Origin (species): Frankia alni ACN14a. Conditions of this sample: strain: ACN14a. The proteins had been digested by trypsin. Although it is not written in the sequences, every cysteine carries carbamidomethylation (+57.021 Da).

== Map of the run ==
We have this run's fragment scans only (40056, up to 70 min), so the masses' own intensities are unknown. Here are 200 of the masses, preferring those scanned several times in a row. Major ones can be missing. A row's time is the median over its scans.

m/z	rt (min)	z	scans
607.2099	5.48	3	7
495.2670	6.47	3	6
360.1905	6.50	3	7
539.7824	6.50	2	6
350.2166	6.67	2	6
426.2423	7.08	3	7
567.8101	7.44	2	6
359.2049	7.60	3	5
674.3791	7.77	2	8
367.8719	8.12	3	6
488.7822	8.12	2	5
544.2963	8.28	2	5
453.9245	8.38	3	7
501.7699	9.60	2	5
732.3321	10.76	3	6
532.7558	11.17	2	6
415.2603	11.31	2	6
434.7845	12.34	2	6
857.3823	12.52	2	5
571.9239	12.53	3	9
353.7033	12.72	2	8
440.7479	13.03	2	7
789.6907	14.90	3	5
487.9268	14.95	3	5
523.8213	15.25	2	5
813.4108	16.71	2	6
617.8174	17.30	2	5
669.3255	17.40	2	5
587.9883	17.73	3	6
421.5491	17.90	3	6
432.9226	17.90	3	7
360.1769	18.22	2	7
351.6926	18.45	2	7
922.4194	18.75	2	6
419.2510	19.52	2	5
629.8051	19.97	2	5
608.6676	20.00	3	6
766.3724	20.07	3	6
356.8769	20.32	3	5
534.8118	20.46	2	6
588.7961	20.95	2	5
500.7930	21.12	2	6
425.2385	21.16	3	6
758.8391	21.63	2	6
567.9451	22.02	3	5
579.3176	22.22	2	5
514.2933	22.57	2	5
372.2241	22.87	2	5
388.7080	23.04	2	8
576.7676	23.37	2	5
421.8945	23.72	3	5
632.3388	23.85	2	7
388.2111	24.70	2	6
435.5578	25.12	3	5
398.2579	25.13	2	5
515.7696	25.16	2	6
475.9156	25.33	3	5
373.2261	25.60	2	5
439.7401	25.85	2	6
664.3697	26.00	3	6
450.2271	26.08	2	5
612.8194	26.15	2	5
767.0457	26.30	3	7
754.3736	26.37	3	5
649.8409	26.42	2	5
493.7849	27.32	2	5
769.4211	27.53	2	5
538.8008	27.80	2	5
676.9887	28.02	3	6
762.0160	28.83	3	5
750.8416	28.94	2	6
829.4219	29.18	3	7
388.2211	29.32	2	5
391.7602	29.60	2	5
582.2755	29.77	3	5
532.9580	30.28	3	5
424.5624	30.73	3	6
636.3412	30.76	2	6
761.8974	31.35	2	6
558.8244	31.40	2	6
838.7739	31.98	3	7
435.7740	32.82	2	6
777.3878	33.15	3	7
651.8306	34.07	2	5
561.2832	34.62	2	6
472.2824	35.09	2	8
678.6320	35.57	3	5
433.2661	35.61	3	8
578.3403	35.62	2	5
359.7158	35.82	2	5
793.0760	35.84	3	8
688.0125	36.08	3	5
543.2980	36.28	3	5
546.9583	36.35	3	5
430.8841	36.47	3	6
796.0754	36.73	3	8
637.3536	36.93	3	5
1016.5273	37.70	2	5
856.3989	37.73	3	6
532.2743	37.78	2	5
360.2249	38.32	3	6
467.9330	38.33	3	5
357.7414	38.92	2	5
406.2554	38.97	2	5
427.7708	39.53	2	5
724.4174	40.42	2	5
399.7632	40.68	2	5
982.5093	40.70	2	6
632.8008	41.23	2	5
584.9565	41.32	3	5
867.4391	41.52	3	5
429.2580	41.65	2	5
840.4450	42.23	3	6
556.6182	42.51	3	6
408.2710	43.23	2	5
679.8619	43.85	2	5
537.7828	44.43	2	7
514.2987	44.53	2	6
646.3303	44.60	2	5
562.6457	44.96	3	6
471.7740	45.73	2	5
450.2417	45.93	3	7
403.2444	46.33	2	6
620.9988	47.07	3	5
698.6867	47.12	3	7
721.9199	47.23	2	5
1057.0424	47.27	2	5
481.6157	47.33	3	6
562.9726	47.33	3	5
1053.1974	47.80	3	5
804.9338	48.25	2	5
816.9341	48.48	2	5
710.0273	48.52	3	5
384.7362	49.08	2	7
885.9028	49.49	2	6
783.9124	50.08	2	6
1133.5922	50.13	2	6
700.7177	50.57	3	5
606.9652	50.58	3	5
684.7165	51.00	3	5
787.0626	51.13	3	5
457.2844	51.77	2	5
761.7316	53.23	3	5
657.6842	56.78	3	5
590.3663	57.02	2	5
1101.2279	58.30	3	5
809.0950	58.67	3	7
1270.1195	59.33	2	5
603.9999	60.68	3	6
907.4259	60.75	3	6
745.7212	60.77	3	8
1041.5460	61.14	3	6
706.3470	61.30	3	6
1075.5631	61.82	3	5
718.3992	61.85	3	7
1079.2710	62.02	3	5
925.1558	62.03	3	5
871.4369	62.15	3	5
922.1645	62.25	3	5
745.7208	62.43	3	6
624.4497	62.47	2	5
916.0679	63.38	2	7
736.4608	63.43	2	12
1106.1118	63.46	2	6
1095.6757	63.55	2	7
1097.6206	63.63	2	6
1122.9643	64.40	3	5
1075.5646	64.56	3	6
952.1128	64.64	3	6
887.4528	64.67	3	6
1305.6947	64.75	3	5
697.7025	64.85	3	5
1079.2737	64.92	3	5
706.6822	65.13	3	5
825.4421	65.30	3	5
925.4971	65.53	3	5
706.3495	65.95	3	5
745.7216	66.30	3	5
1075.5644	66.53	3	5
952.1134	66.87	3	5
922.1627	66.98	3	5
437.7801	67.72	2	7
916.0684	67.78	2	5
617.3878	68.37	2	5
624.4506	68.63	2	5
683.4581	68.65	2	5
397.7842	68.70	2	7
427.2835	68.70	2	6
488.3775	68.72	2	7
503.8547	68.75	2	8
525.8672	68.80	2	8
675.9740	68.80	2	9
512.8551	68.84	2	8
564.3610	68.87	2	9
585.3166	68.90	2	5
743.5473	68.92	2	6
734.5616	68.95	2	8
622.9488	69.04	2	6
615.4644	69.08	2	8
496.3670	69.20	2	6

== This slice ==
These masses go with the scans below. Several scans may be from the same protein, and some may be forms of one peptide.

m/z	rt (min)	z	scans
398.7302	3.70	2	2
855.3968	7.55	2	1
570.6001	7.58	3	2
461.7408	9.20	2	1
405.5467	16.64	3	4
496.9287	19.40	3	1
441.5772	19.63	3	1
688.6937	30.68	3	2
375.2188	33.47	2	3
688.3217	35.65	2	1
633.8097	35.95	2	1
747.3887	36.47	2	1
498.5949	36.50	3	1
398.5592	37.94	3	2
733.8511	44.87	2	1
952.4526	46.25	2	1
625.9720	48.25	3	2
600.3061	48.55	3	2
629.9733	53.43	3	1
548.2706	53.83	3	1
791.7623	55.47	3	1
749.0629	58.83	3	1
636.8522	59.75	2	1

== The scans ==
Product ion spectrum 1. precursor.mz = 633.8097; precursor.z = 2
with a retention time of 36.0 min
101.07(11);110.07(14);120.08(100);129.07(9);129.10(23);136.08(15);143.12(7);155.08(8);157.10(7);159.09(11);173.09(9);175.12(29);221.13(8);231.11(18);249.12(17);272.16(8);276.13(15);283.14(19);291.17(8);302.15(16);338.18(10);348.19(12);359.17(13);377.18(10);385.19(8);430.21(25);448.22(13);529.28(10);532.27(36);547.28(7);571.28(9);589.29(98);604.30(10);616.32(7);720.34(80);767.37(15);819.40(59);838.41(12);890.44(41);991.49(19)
Top candidate: GAFTAVMGPSGSGK
Estimated confidence: 99%
Alternatives: none close
From: ABC transporter ATP-binding protein (FRAAL5379, Q0REU3)
Ion assignments: 120.08 (imm. F), 589.29 (y7), 720.34 (y8), 819.40 (y9), 890.44 (y10), 532.27 (y6), 430.21 (b5-H2O), 129.10 (y1-H2O), 991.49 (y11), 231.11 (int. FT-H2O), 249.12 (int. FT), 276.13 (b3), 359.17 (b4-H2O), 448.22 (b5), 348.19 (y4), 101.07 (a2), 529.28 (b6-H2O), 377.18 (b4), 571.28 (y7-H2O), 173.09 (int. TA), 129.07 (b2), 221.13 (int. FT-CO), 291.17 (y3), 272.16 (int. TAV), 155.08 (int. GP), 547.28 (b6)

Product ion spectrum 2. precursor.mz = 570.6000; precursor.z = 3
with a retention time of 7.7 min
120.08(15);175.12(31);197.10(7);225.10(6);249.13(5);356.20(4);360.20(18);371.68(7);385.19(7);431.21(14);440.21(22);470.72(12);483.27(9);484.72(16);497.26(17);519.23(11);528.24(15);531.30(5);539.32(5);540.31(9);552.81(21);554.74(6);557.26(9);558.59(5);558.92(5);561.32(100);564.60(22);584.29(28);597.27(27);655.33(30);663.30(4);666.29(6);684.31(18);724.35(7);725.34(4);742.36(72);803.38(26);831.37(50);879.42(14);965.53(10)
Top candidate: GRGNPDSFHSASHGAGR
Estimated confidence: 99%
Alternatives: none close
From: 3'-phosphate/5'-hydroxy nucleic acid ligase (FRAAL4283, Q0RHU8)
Ion assignments: 742.36 (y8), 831.37 (b8), 175.12 (y1), 655.33 (y7), 584.29 (y6), 597.27 (b6), 803.38 (a8), 564.60 (parent-H2O(3+)), 440.21 (y9(2+)), 684.31 (b7), 360.20 (y4), 497.26 (y5), 484.72 (b9(2+)), 120.08 (imm. F), 528.24 (b10(2+)), 879.42 (y9), 431.21 (y9-H2O(2+)), 519.23 (b10-H2O(2+)), 557.26 (y11(2+)), 385.19 (b4), 371.68 (y8(2+)), 724.35 (y8-H2O), 197.10 (b2-NH3), 225.10 (int. HS), 666.29 (b7-H2O), 554.74 (b11-H2O(2+)), 249.13 (y5(2+)), 725.34 (y8-NH3), 663.30 (y13(2+))

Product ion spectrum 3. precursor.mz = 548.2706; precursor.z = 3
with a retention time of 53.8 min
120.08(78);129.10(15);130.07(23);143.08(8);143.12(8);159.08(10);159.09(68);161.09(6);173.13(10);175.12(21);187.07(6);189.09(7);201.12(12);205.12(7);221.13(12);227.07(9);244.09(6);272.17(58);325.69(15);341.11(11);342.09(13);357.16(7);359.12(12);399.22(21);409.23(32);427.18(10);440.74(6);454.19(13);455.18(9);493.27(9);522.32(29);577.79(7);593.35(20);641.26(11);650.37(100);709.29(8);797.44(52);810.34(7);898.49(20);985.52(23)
Top candidate: QDDLWSTFGALHPR
Estimated confidence: 99%
Alternatives: none close
From: 3'-phosphate/5'-hydroxy nucleic acid ligase (FRAAL4283, Q0RHU8)
Ion assignments: 650.37 (y6), 120.08 (imm. F), 159.09 (imm. W), 272.17 (y2), 797.44 (y7), 409.23 (y3), 522.32 (y4), 985.52 (y9), 175.12 (y1), 399.22 (y7(2+)), 898.49 (y8), 593.35 (y5), 325.69 (y6(2+)), 342.09 (b3-NH3), 454.19 (b4-H2O), 359.12 (b3), 641.26 (b5-NH3), 341.11 (b3-H2O), 227.07 (b2-NH3), 493.27 (y9(2+)), 455.18 (b4-NH3), 189.09 (int. ST), 205.12 (y3(2+)), 577.79 (y10-NH3(2+)), 440.74 (y8-H2O(2+)), 161.09 (int. ST-CO), 244.09 (b2)

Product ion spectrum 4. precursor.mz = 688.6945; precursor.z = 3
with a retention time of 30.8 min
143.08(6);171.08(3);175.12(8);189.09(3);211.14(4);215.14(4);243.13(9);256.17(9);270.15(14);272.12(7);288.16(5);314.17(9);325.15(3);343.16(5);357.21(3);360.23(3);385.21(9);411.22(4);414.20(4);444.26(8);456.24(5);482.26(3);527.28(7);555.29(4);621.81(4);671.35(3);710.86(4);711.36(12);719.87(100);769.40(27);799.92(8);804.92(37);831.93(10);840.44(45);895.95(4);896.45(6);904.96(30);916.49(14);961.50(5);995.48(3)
Top candidate: AALEAAVPVGMTSHREPTAR
Estimated confidence: 99%
Alternatives: none close
From: 3'-phosphate/5'-hydroxy nucleic acid ligase (FRAAL4283, Q0RHU8)
Ion assignments: 719.87 (y13(2+)), 840.44 (y16(2+)), 804.92 (y15(2+)), 904.96 (y17(2+)), 769.40 (y14(2+)), 270.15 (int. PTA), 711.36 (y13-NH3(2+)), 831.93 (y16-NH3(2+)), 243.13 (int. LE), 256.17 (b3), 314.17 (int. ALE), 385.21 (b4), 444.26 (y4), 175.12 (y1), 272.12 (int. EAA), 527.28 (b6), 896.45 (y17-NH3(2+)), 143.08 (b2), 456.24 (b5), 961.50 (y18(2+)), 710.86 (y13-H2O(2+)), 895.95 (y17-H2O(2+)), 215.14 (int. LE-CO), 621.81 (y11(2+)), 555.29 (y5-H2O), 171.08 (int. TS-H2O), 189.09 (int. TS), 357.21 (a4)

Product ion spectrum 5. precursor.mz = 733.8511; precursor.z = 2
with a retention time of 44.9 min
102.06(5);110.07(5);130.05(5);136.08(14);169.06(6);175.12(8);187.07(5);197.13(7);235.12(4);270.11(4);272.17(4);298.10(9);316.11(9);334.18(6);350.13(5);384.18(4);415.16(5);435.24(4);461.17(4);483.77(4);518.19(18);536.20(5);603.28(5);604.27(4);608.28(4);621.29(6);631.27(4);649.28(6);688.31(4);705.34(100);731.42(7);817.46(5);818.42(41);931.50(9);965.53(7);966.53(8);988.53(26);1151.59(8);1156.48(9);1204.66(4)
Top candidate: EGEYGIIPGSMGTR
Estimated confidence: 99%
Alternatives: none close
From: 3'-phosphate/5'-hydroxy nucleic acid ligase (FRAAL4283, Q0RHU8)
Ion assignments: 705.34 (y7), 818.42 (y8), 988.53 (y10), 518.19 (b5-H2O), 136.08 (imm. Y), 316.11 (b3), 931.50 (y9), 298.10 (b3-H2O), 1151.59 (y11), 175.12 (y1), 169.06 (b2-H2O), 334.18 (int. YGI), 649.28 (b6), 621.29 (a6), 187.07 (b2), 536.20 (b5), 102.06 (a1), 350.13 (int. GEY), 688.31 (y7-NH3), 461.17 (b4-H2O), 608.28 (y6)

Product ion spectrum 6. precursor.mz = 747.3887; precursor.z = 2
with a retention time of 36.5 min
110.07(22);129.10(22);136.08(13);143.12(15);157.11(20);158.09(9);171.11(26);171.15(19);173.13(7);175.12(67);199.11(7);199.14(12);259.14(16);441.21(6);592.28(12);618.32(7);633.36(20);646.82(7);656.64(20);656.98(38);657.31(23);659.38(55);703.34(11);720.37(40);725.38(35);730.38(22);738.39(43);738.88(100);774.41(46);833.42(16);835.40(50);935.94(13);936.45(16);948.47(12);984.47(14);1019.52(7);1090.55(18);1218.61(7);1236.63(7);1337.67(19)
Top candidate: RTFTVDDLAAQTR
Estimated confidence: 99%
Alternatives: none close
From: 3'-phosphate/5'-hydroxy nucleic acid ligase (FRAAL4283, Q0RHU8)
Ion assignments: 738.88 (parent-NH3(2+)), 175.12 (y1), 659.38 (y6), 835.40 (b7), 774.41 (y7), 738.39 (parent-H2O(2+)), 720.37 (b6), 157.11 (y1-H2O), 1337.67 (y12), 1090.55 (b10), 259.14 (y2-NH3), 948.47 (b8), 703.34 (b6-NH3), 158.09 (y1-NH3), 1019.52 (b9), 1218.61 (b11), 1236.63 (y11)

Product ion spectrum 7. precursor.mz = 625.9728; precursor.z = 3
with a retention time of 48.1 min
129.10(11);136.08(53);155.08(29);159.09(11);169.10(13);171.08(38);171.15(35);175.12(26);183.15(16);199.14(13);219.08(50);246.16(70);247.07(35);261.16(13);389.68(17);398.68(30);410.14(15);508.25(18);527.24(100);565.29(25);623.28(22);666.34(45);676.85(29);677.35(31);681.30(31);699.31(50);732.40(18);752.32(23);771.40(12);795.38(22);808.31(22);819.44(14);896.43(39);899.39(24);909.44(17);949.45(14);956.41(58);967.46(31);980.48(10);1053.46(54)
Top candidate: DGREPGSPLATETGFWR
Estimated confidence: 99%
Alternatives: none close
From: Peroxynitrite isomerase (FRAAL0948, Q0RS51)
Ion assignments: 699.31 (b7), 666.34 (y5), 896.43 (y7), 681.30 (b7-H2O), 967.46 (y8), 398.68 (b8(2+)), 175.12 (y1), 565.29 (y4), 795.38 (y6), 389.68 (b8-H2O(2+)), 909.44 (b9), 949.45 (y8-H2O), 159.09 (imm. W), 980.48 (b10)

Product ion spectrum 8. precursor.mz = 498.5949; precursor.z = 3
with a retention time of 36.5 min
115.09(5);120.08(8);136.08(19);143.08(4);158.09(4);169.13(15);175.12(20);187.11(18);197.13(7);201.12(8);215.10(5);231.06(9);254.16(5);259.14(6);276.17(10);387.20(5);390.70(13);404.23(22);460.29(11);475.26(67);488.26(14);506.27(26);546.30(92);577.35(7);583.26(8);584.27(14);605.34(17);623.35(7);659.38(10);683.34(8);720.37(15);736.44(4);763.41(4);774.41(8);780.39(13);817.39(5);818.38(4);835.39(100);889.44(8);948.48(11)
Same neutral mass as scan 6, in a different charge state and at about the same time. The peaks in common include scan 6's b6, b7, b8, y1, y6 and y7.
Top candidate: RTFTVDDLAAQTR
Estimated confidence: 99%
Alternatives: none close
From: 3'-phosphate/5'-hydroxy nucleic acid ligase (FRAAL4283, Q0RHU8)
Ion assignments: 835.39 (b7), 546.30 (y5), 475.26 (y4), 506.27 (b4), 404.23 (y3), 175.12 (y1), 187.11 (int. VD-CO), 605.34 (b5), 720.37 (b6), 488.26 (b4-H2O), 948.48 (b8), 276.17 (y2), 659.38 (y6), 231.06 (int. DD), 889.44 (y8), 201.12 (int. TV), 120.08 (imm. F), 774.41 (y7), 577.35 (a5), 259.14 (y2-NH3), 115.09 (int. AA-CO), 215.10 (int. VD), 817.39 (b7-H2O), 387.20 (y3-NH3), 158.09 (y1-NH3), 143.08 (int. AA)

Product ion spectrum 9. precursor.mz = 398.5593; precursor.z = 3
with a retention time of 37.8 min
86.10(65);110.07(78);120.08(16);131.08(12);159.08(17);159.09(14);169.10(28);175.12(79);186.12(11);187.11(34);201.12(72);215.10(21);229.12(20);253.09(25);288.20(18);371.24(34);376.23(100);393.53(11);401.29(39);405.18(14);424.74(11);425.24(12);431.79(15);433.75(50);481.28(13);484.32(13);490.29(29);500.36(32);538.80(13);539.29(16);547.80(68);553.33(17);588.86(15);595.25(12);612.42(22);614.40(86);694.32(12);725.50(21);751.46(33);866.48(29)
Top candidate: VDLDHNVLIR
Estimated confidence: 99%
Alternatives: none close
From: Peroxynitrite isomerase (FRAAL0948, Q0RS51)
Ion assignments: 376.23 (y6(2+)), 614.40 (y5), 175.12 (y1), 110.07 (imm. H), 201.12 (int. DL-CO), 547.80 (y9(2+)), 86.10 (imm. L/I), 433.75 (y7(2+)), 401.29 (y3), 187.11 (a2), 751.46 (y6), 500.36 (y4), 490.29 (y8(2+)), 866.48 (y7), 253.09 (int. DH), 215.10 (b2), 229.12 (int. DL), 288.20 (y2), 539.29 (y9-NH3(2+)), 481.28 (y8-H2O(2+)), 538.80 (y9-H2O(2+)), 425.24 (y7-NH3(2+)), 694.32 (b6), 424.74 (y7-H2O(2+))

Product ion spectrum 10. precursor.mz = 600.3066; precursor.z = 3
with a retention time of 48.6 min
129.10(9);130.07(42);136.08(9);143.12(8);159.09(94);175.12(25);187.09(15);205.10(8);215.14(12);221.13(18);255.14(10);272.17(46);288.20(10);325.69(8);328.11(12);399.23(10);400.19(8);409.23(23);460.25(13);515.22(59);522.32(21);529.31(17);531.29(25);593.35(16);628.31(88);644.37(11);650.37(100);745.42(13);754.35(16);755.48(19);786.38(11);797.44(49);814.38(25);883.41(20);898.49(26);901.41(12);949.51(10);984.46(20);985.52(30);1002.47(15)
Compared with scan 3, this peptide measures about 156.11 Da heavier. Shared peaks include that scan's y4, y5, y6, y6(2+), y7, y7(2+), y8 and y9. Shifted by that mass: that scan's b3 to 515.22 (b4 here).
Top candidate: RQDDLWSTFGALHPR
Estimated confidence: 99%
Alternatives: none close
From: 3'-phosphate/5'-hydroxy nucleic acid ligase (FRAAL4283, Q0RHU8)
Ion assignments: 650.37 (y6), 159.09 (imm. W), 628.31 (b5), 515.22 (b4), 797.44 (y7), 272.17 (y2), 985.52 (y9), 898.49 (y8), 814.38 (b6), 175.12 (y1), 409.23 (y3), 522.32 (y4), 883.41 (b7-H2O), 984.46 (b8-H2O), 593.35 (y5), 1002.47 (b8), 901.41 (b7), 786.38 (a6), 399.23 (y7(2+)), 255.14 (y2-NH3), 205.10 (int. FG), 325.69 (y6(2+))
Another precursor seems to contribute: FTSNGAAVASFTIASTPR (3+), giving 460.25 (y4), 531.29 (y5), 644.37 (y6), 745.42 (y7)

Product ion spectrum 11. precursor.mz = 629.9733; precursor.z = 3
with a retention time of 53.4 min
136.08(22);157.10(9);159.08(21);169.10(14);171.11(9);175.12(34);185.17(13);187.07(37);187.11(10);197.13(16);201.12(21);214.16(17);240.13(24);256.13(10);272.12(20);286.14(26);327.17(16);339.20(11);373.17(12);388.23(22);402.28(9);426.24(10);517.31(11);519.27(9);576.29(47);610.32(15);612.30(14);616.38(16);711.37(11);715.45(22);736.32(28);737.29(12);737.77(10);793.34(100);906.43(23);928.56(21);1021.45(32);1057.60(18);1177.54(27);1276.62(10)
Top candidate: DAVSPAAVGVDIGCGMAAAR
Estimated confidence: 99%
Alternatives: none close
From: 3'-phosphate/5'-hydroxy nucleic acid ligase (FRAAL4283, Q0RHU8)
Ion assignments: 793.34 (y8), 576.29 (y6), 187.07 (b2), 175.12 (y1), 1021.45 (y10), 736.32 (y7), 1177.54 (y12), 286.14 (b3), 240.13 (int. PAA), 906.43 (y9), 388.23 (y4), 159.08 (a2), 272.12 (int. GVD), 327.17 (int. SPAA), 169.10 (int. PA), 612.30 (b7), 373.17 (b4), 339.20 (int. PAAV), 711.37 (b8), 187.11 (int. VS), 1276.62 (y13), 256.13 (int. SPA), 519.27 (y5), 157.10 (int. VG), 171.11 (int. AV)

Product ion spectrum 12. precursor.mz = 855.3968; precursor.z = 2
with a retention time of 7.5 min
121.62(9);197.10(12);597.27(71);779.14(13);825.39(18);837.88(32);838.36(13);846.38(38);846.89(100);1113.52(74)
Top candidate: GRGNPDSFHSASHGAGR
Estimated confidence: 60%
Alternatives: none close
From: 3'-phosphate/5'-hydroxy nucleic acid ligase (FRAAL4283, Q0RHU8), if the peptide is right
Ion assignments: 846.89 (parent-NH3(2+)), 1113.52 (y11), 597.27 (b6), 846.38 (parent-H2O(2+)), 197.10 (b2-NH3)

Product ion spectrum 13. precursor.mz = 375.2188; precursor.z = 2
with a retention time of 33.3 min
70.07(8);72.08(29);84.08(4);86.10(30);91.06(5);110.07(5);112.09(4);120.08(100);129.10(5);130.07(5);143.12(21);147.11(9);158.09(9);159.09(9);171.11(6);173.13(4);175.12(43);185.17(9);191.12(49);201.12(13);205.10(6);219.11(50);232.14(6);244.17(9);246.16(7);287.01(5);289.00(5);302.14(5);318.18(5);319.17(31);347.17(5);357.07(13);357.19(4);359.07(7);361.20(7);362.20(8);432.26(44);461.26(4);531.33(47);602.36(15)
Top candidate: FAVLGSR
Estimated confidence: 99%
Alternatives: none close
From: Monooxygenase (FRAAL2173, Q0RNR4)
Ion assignments: 120.08 (imm. F), 219.11 (b2), 191.12 (a2), 531.33 (y5), 432.26 (y4), 175.12 (y1), 319.17 (y3), 86.10 (imm. L/I), 72.08 (imm. V), 143.12 (int. AV-CO), 602.36 (y6), 158.09 (y1-NH3), 171.11 (int. AV), 318.18 (b3), 302.14 (y3-NH3), 112.09 (imm. R-NH3)

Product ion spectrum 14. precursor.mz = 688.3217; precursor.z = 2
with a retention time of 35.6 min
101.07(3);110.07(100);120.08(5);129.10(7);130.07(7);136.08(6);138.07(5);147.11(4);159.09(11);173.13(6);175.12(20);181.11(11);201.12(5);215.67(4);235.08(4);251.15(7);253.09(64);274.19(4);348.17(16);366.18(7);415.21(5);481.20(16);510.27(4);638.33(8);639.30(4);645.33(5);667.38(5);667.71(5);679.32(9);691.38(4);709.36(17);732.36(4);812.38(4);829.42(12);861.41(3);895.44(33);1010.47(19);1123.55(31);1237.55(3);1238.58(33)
Top candidate: HDLDWAQTYAR
Estimated confidence: 99%
Alternatives: none close
From: 3'-phosphate/5'-hydroxy nucleic acid ligase (FRAAL4283, Q0RHU8)
Ion assignments: 110.07 (imm. H), 253.09 (b2), 895.44 (y7), 1238.58 (y10), 1123.55 (y9), 175.12 (y1), 1010.47 (y8), 709.36 (y6), 481.20 (b4), 348.17 (b3-H2O), 159.09 (imm. W), 679.32 (parent-H2O(2+)), 638.33 (y5), 366.18 (b3), 136.08 (imm. Y), 510.27 (y4), 235.08 (b2-H2O), 101.07 (imm. Q)

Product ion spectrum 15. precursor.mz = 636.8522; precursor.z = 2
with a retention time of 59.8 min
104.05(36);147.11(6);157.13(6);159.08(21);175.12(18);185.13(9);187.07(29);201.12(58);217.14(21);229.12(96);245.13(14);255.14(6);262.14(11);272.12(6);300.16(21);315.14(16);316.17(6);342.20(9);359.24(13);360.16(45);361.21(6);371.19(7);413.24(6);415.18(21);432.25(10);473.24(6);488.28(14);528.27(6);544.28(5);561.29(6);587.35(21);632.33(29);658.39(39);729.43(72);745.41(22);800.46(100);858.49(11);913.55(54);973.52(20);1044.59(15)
Top candidate: DLMLAAAVEALR
Estimated confidence: 99%
Alternatives: none close
From: 3'-phosphate/5'-hydroxy nucleic acid ligase (FRAAL4283, Q0RHU8)
Ion assignments: 800.46 (y8), 229.12 (b2), 729.43 (y7), 201.12 (a2), 913.55 (y9), 360.16 (b3), 658.39 (y6), 104.05 (imm. M), 587.35 (y5), 217.14 (int. LM-CO), 175.12 (y1), 1044.59 (y10), 488.28 (y4), 245.13 (int. LM), 359.24 (y3), 185.13 (int. LA), 371.19 (int. AAVE), 473.24 (b4), 413.24 (int. VEAL), 157.13 (int. LA-CO), 544.28 (b5)
Another precursor seems to contribute: DALDLIAEAVDK (2+), giving 147.11 (y1), 187.07 (b2), 262.14 (y2), 300.16 (b3), 361.21 (y3), 415.18 (b4), 432.25 (y4), 528.27 (b5), 561.29 (y5), 632.33 (y6), 745.41 (y7), 858.49 (y8), 973.52 (y9)

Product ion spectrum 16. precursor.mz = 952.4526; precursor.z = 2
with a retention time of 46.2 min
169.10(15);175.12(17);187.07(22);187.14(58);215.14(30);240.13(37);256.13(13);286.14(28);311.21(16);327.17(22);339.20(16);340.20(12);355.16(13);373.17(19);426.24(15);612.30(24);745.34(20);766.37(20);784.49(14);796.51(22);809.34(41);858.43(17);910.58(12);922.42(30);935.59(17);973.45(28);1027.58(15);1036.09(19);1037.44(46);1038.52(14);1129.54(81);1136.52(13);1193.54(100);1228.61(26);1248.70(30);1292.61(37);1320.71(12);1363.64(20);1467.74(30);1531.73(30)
Compared with scan 11, this peptide measures about 15.99 Da heavier. Recurring here: scan 11's b2, b3, b4, b7 and y1. Shifted by that mass: that scan's y8 to 809.34, y9 to 922.42, y10 to 1037.44, y12 to 1193.54, y13 to 1292.61.
Top candidate: DAVSPAAVGVDIGCGM[Oxidation]AAAR
Estimated confidence: 99%
Alternatives: none close
From: 3'-phosphate/5'-hydroxy nucleic acid ligase (FRAAL4283, Q0RHU8)
Ion assignments: 1193.54 (y12), 1129.54 (y12-CH4SO), 1037.44 (y10), 809.34 (y8), 240.13 (int. PAA), 1292.61 (y13), 1467.74 (y16-CH4SO), 922.42 (y9), 1531.73 (y16), 973.45 (y10-CH4SO), 286.14 (b3), 1228.61 (y13-CH4SO), 612.30 (b7), 187.07 (b2), 327.17 (int. SPAA), 766.37 (y16(2+)), 1363.64 (y14), 745.34 (y8-CH4SO), 373.17 (b4), 175.12 (y1), 858.43 (y9-CH4SO), 339.20 (int. PAAV), 169.10 (int. PA), 355.16 (b4-H2O), 256.13 (int. SPA), 1136.52 (y11)

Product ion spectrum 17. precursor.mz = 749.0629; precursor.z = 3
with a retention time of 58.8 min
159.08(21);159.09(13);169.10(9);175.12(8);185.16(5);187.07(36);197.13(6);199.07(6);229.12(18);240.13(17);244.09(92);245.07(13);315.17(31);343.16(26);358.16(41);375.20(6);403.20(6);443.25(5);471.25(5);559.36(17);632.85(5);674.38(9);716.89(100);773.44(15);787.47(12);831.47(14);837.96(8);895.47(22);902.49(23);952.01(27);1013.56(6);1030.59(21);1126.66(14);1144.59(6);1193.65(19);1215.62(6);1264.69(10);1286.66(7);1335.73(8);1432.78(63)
Top candidate: DAGVLDEIPAAYKDIDTVLAR
Estimated confidence: 99%
Alternatives: none close
From: 3'-phosphate/5'-hydroxy nucleic acid ligase (FRAAL4283, Q0RHU8)
Ion assignments: 716.89 (y13(2+)), 244.09 (b3), 1432.78 (y13), 358.16 (int. LDE), 187.07 (b2), 315.17 (a4), 952.01 (y17(2+)), 343.16 (b4), 902.49 (y8), 895.47 (y16(2+)), 1030.59 (y9), 159.08 (a2), 1193.65 (y10), 229.12 (int. LD), 240.13 (int. PAA), 559.36 (y5), 773.44 (y14(2+)), 787.47 (y7), 1264.69 (y11), 674.38 (y6), 169.10 (int. PA), 175.12 (y1), 1335.73 (y12), 837.96 (y15(2+)), 1013.56 (y9-NH3), 403.20 (int. PAAY), 471.25 (int. LDEI), 632.85 (y11(2+))

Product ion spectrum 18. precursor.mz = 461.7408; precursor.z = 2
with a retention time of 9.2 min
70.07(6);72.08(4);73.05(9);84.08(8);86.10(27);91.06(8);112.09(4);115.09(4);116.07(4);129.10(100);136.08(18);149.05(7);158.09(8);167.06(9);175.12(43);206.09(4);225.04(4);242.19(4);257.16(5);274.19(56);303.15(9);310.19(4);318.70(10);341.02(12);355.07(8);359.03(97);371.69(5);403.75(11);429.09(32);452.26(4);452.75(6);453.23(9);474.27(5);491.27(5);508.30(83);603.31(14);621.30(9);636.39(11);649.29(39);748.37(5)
Top candidate: YREAEVR
Estimated confidence: 99%
Alternatives: none close
From: DNA-binding protein (Partial) (FRAAL0134, Q0RUC7)
Ion assignments: 274.19 (y2), 175.12 (y1), 649.29 (b5), 136.08 (imm. Y), 603.31 (y5), 303.15 (b2-NH3), 453.23 (parent-NH3(2+)), 621.30 (a5), 158.09 (y1-NH3), 474.27 (y4), 371.69 (y6-NH3(2+)), 257.16 (y2-NH3), 748.37 (b6), 112.09 (imm. R-NH3), 72.08 (imm. V)

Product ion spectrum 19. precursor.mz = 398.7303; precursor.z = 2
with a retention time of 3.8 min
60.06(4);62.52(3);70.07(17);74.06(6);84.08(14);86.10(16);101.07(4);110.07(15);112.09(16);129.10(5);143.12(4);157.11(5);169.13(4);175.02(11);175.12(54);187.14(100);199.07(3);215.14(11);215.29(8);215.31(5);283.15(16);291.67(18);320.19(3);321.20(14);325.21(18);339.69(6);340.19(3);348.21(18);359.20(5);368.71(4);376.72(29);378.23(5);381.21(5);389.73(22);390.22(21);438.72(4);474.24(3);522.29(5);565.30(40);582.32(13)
Top candidate: unknown

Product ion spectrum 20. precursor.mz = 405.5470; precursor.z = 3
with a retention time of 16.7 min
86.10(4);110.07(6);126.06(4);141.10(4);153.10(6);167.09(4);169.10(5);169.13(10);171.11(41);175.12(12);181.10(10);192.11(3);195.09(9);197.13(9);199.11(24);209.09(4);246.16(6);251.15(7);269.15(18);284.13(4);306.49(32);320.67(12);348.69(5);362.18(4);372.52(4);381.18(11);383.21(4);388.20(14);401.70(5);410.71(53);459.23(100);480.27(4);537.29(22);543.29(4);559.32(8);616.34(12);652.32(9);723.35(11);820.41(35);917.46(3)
Top candidate: VPTPPADGPHAR
Estimated confidence: 99%
Alternatives: none close
From: 3'-phosphate/5'-hydroxy nucleic acid ligase (FRAAL4283, Q0RHU8)
Ion assignments: 459.23 (y9(2+)), 410.71 (y8(2+)), 171.11 (int. PT-CO), 820.41 (y8), 306.49 (y9(3+)), 199.11 (int. PT), 537.29 (y5), 269.15 (y5(2+)), 175.12 (y1), 723.35 (y7), 381.18 (int. PPAD), 181.10 (int. PT-H2O), 169.13 (a2), 197.13 (b2), 652.32 (y6), 246.16 (y2), 110.07 (imm. H), 169.10 (int. PA), 401.70 (y8-H2O(2+)), 284.13 (int. PAD), 480.27 (y4), 141.10 (int. PA-CO), 383.21 (y3), 362.18 (y7(2+)), 372.52 (y11(3+)), 917.46 (y9), 192.11 (y3(2+))

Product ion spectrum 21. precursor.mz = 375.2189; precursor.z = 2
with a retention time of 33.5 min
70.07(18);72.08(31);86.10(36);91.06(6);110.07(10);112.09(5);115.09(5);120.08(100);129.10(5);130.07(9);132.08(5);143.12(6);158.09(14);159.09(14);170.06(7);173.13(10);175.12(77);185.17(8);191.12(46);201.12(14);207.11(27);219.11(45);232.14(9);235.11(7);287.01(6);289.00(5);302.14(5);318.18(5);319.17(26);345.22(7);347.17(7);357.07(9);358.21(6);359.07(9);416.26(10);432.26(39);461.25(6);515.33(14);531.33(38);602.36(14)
Same precursor as scan 13 and at about the same time. Shared peaks include scan 13's b2, b3, y1, y3, y4, y5 and y6.
Top candidate: FAVLGSR
Estimated confidence: 99%
Alternatives: none close
From: Monooxygenase (FRAAL2173, Q0RNR4)
Ion assignments: 120.08 (imm. F), 175.12 (y1), 191.12 (a2), 219.11 (b2), 432.26 (y4), 531.33 (y5), 86.10 (imm. L/I), 72.08 (imm. V), 319.17 (y3), 602.36 (y6), 158.09 (y1-NH3), 318.18 (b3), 112.09 (imm. R-NH3)

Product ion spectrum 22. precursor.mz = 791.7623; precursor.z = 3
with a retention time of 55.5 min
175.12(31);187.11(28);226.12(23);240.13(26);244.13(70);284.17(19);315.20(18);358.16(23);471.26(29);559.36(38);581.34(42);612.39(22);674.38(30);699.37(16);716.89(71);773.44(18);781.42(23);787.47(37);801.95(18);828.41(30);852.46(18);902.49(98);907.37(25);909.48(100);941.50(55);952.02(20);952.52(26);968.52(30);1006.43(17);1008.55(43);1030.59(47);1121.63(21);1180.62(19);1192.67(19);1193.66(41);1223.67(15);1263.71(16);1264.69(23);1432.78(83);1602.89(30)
Against scan 17, this peptide measures about 128.10 Da heavier. The peaks in common include scan 17's y8, y9, y10, y11, y13, y13(2+), y14(2+) and y17(2+). Shifted by that mass: scan 17's b4 to 471.26 (b5 here).
Top candidate: KDAGVLDEIPAAYKDIDTVLAR
Estimated confidence: 99%
Alternatives: none close
From: 3'-phosphate/5'-hydroxy nucleic acid ligase (FRAAL4283, Q0RHU8)
Ion assignments: 902.49 (y8), 1432.78 (y13), 716.89 (y13(2+)), 244.13 (b2), 941.50 (b9), 1030.59 (y9), 1193.66 (y10), 559.36 (y5), 787.47 (y7), 175.12 (y1), 828.41 (b8), 674.38 (y6), 471.26 (b5), 952.52 (y17(2+)+i), 240.13 (int. PAA), 226.12 (b2-H2O), 358.16 (int. LDE), 1264.69 (y11), 952.02 (y17(2+)), 1180.62 (b12), 773.44 (y14(2+)), 699.37 (b7)

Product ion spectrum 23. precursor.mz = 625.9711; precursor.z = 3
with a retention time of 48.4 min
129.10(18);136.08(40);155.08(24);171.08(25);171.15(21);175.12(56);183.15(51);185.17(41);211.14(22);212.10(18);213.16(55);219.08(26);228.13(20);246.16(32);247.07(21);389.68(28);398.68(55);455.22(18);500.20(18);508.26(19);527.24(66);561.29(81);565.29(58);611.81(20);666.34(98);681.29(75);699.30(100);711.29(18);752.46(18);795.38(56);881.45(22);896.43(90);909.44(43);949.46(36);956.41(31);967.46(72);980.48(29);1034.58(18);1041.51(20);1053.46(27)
The same precursor as scan 7 and at about the same time. Shared peaks include scan 7's b9, b10, y1, y4, y5, y6, y7 and y8.
Top candidate: DGREPGSPLATETGFWR
Estimated confidence: 99%
Alternatives: none close
From: Peroxynitrite isomerase (FRAAL0948, Q0RS51)
Ion assignments: 699.30 (b7), 666.34 (y5), 896.43 (y7), 681.29 (b7-H2O), 967.46 (y8), 565.29 (y4), 175.12 (y1), 795.38 (y6), 398.68 (b8(2+)), 183.15 (int. PL-CO), 909.44 (b9), 949.46 (y8-H2O), 980.48 (b10), 389.68 (b8-H2O(2+)), 155.08 (int. PG), 211.14 (int. PL), 881.45 (a9), 508.26 (y3), 455.22 (b9(2+))

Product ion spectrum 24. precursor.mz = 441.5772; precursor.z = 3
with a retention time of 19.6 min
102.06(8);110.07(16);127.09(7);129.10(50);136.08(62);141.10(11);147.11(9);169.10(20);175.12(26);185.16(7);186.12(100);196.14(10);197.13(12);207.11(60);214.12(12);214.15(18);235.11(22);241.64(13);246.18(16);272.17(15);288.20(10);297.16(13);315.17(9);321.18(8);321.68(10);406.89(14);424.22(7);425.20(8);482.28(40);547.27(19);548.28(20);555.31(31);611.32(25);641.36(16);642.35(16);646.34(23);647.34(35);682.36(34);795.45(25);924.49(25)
Top candidate: NVGKELAEGHIR
Estimated confidence: 99%
Alternatives: none close
From: 3'-phosphate/5'-hydroxy nucleic acid ligase (FRAAL4283, Q0RHU8)
Ion assignments: 186.12 (a2), 482.28 (y4), 682.36 (y6), 555.31 (y10(2+)), 175.12 (y1), 924.49 (y8), 611.32 (y5), 795.45 (y7), 110.07 (imm. H), 641.36 (b6), 297.16 (y5-H2O(2+)), 241.64 (y4(2+)), 214.12 (b2), 288.20 (y2), 315.17 (int. GKE), 321.18 (b6(2+)), 102.06 (imm. E)

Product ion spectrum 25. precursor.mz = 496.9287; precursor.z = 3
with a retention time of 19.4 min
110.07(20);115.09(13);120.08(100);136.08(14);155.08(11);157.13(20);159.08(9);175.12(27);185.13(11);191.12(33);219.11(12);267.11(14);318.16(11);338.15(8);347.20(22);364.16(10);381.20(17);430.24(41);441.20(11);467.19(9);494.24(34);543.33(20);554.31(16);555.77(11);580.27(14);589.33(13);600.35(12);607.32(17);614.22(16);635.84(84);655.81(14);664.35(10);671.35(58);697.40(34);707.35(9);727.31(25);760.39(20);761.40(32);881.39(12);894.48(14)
Top candidate: FAYGRPAHSEVVR
Estimated confidence: 99%
Alternatives: none close
From: Monooxygenase (FRAAL2173, Q0RNR4)
Ion assignments: 120.08 (imm. F), 635.84 (y11(2+)), 671.35 (y12(2+)), 494.24 (b9(2+)), 191.12 (a2), 175.12 (y1), 110.07 (imm. H), 554.31 (y10(2+)), 894.48 (y8), 136.08 (imm. Y), 589.33 (y5), 219.11 (b2)
Another precursor seems to contribute: LAEHEM[Oxidation]PGLM[Oxidation]ATR (3+), giving 185.13 (b2), 347.20 (y3), 580.27 (b5), 607.32 (y5), 664.35 (y6), 727.31 (b6), 761.40 (y7), 881.39 (b8)

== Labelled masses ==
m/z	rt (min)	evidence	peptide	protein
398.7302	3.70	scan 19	unknown	-
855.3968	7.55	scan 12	GRGNPDSFHSASHGAGR (uncertain)	3'-phosphate/5'-hydroxy nucleic acid ligase (Q0RHU8), if the peptide is right
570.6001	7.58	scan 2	GRGNPDSFHSASHGAGR	3'-phosphate/5'-hydroxy nucleic acid ligase (Q0RHU8)
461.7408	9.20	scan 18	YREAEVR	DNA-binding protein (Partial) (Q0RUC7)
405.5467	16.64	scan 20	VPTPPADGPHAR	3'-phosphate/5'-hydroxy nucleic acid ligase (Q0RHU8)
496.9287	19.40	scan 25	FAYGRPAHSEVVR	Monooxygenase (Q0RNR4)
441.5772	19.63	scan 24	NVGKELAEGHIR	3'-phosphate/5'-hydroxy nucleic acid ligase (Q0RHU8)
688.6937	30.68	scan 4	AALEAAVPVGMTSHREPTAR	3'-phosphate/5'-hydroxy nucleic acid ligase (Q0RHU8)
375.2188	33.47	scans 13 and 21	FAVLGSR	Monooxygenase (Q0RNR4)
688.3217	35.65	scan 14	HDLDWAQTYAR	3'-phosphate/5'-hydroxy nucleic acid ligase (Q0RHU8)
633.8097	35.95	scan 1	GAFTAVMGPSGSGK	ABC transporter ATP-binding protein (Q0REU3)
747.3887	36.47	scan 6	RTFTVDDLAAQTR	3'-phosphate/5'-hydroxy nucleic acid ligase (Q0RHU8)
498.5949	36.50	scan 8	RTFTVDDLAAQTR	3'-phosphate/5'-hydroxy nucleic acid ligase (Q0RHU8)
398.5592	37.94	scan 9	VDLDHNVLIR	FRAAL0948
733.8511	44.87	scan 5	EGEYGIIPGSMGTR	3'-phosphate/5'-hydroxy nucleic acid ligase (Q0RHU8)
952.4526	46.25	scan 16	DAVSPAAVGVDIGCGM[Oxidation]AAAR	3'-phosphate/5'-hydroxy nucleic acid ligase (Q0RHU8)
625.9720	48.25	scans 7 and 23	DGREPGSPLATETGFWR	FRAAL0948
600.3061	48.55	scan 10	RQDDLWSTFGALHPR	3'-phosphate/5'-hydroxy nucleic acid ligase (Q0RHU8)
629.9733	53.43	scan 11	DAVSPAAVGVDIGCGMAAAR	3'-phosphate/5'-hydroxy nucleic acid ligase (Q0RHU8)
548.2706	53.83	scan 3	QDDLWSTFGALHPR	3'-phosphate/5'-hydroxy nucleic acid ligase (Q0RHU8)
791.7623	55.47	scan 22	KDAGVLDEIPAAYKDIDTVLAR	3'-phosphate/5'-hydroxy nucleic acid ligase (Q0RHU8)
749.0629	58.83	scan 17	DAGVLDEIPAAYKDIDTVLAR	3'-phosphate/5'-hydroxy nucleic acid ligase (Q0RHU8)
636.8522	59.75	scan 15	DLMLAAAVEALR	3'-phosphate/5'-hydroxy nucleic acid ligase (Q0RHU8)

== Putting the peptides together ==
- Scans 2, 3, 4, 5, 6, 8, 10, 11, 14, 15, 16, 17, 20, 22 and 24: 13 peptides of 3'-phosphate/5'-hydroxy nucleic acid ligase (FRAAL4283, Q0RHU8). These scans cover residues 66-85, 102-121, 124-138, 180-191, 222-232, 236-247, 255-266, 302-315, 321-337, 346-358 and 364-385 of its 404 residues. Scan 12 may belong here too.
- Scans 7, 9 and 23: 2 peptides of Peroxynitrite isomerase (FRAAL0948, Q0RS51). These scans cover residues 40-56 and 90-99 of its 147 residues.
- Scans 13, 21 and 25: 2 peptides of Monooxygenase (FRAAL2173, Q0RNR4). These scans cover residues 198-210 and 226-232 of its 253 residues.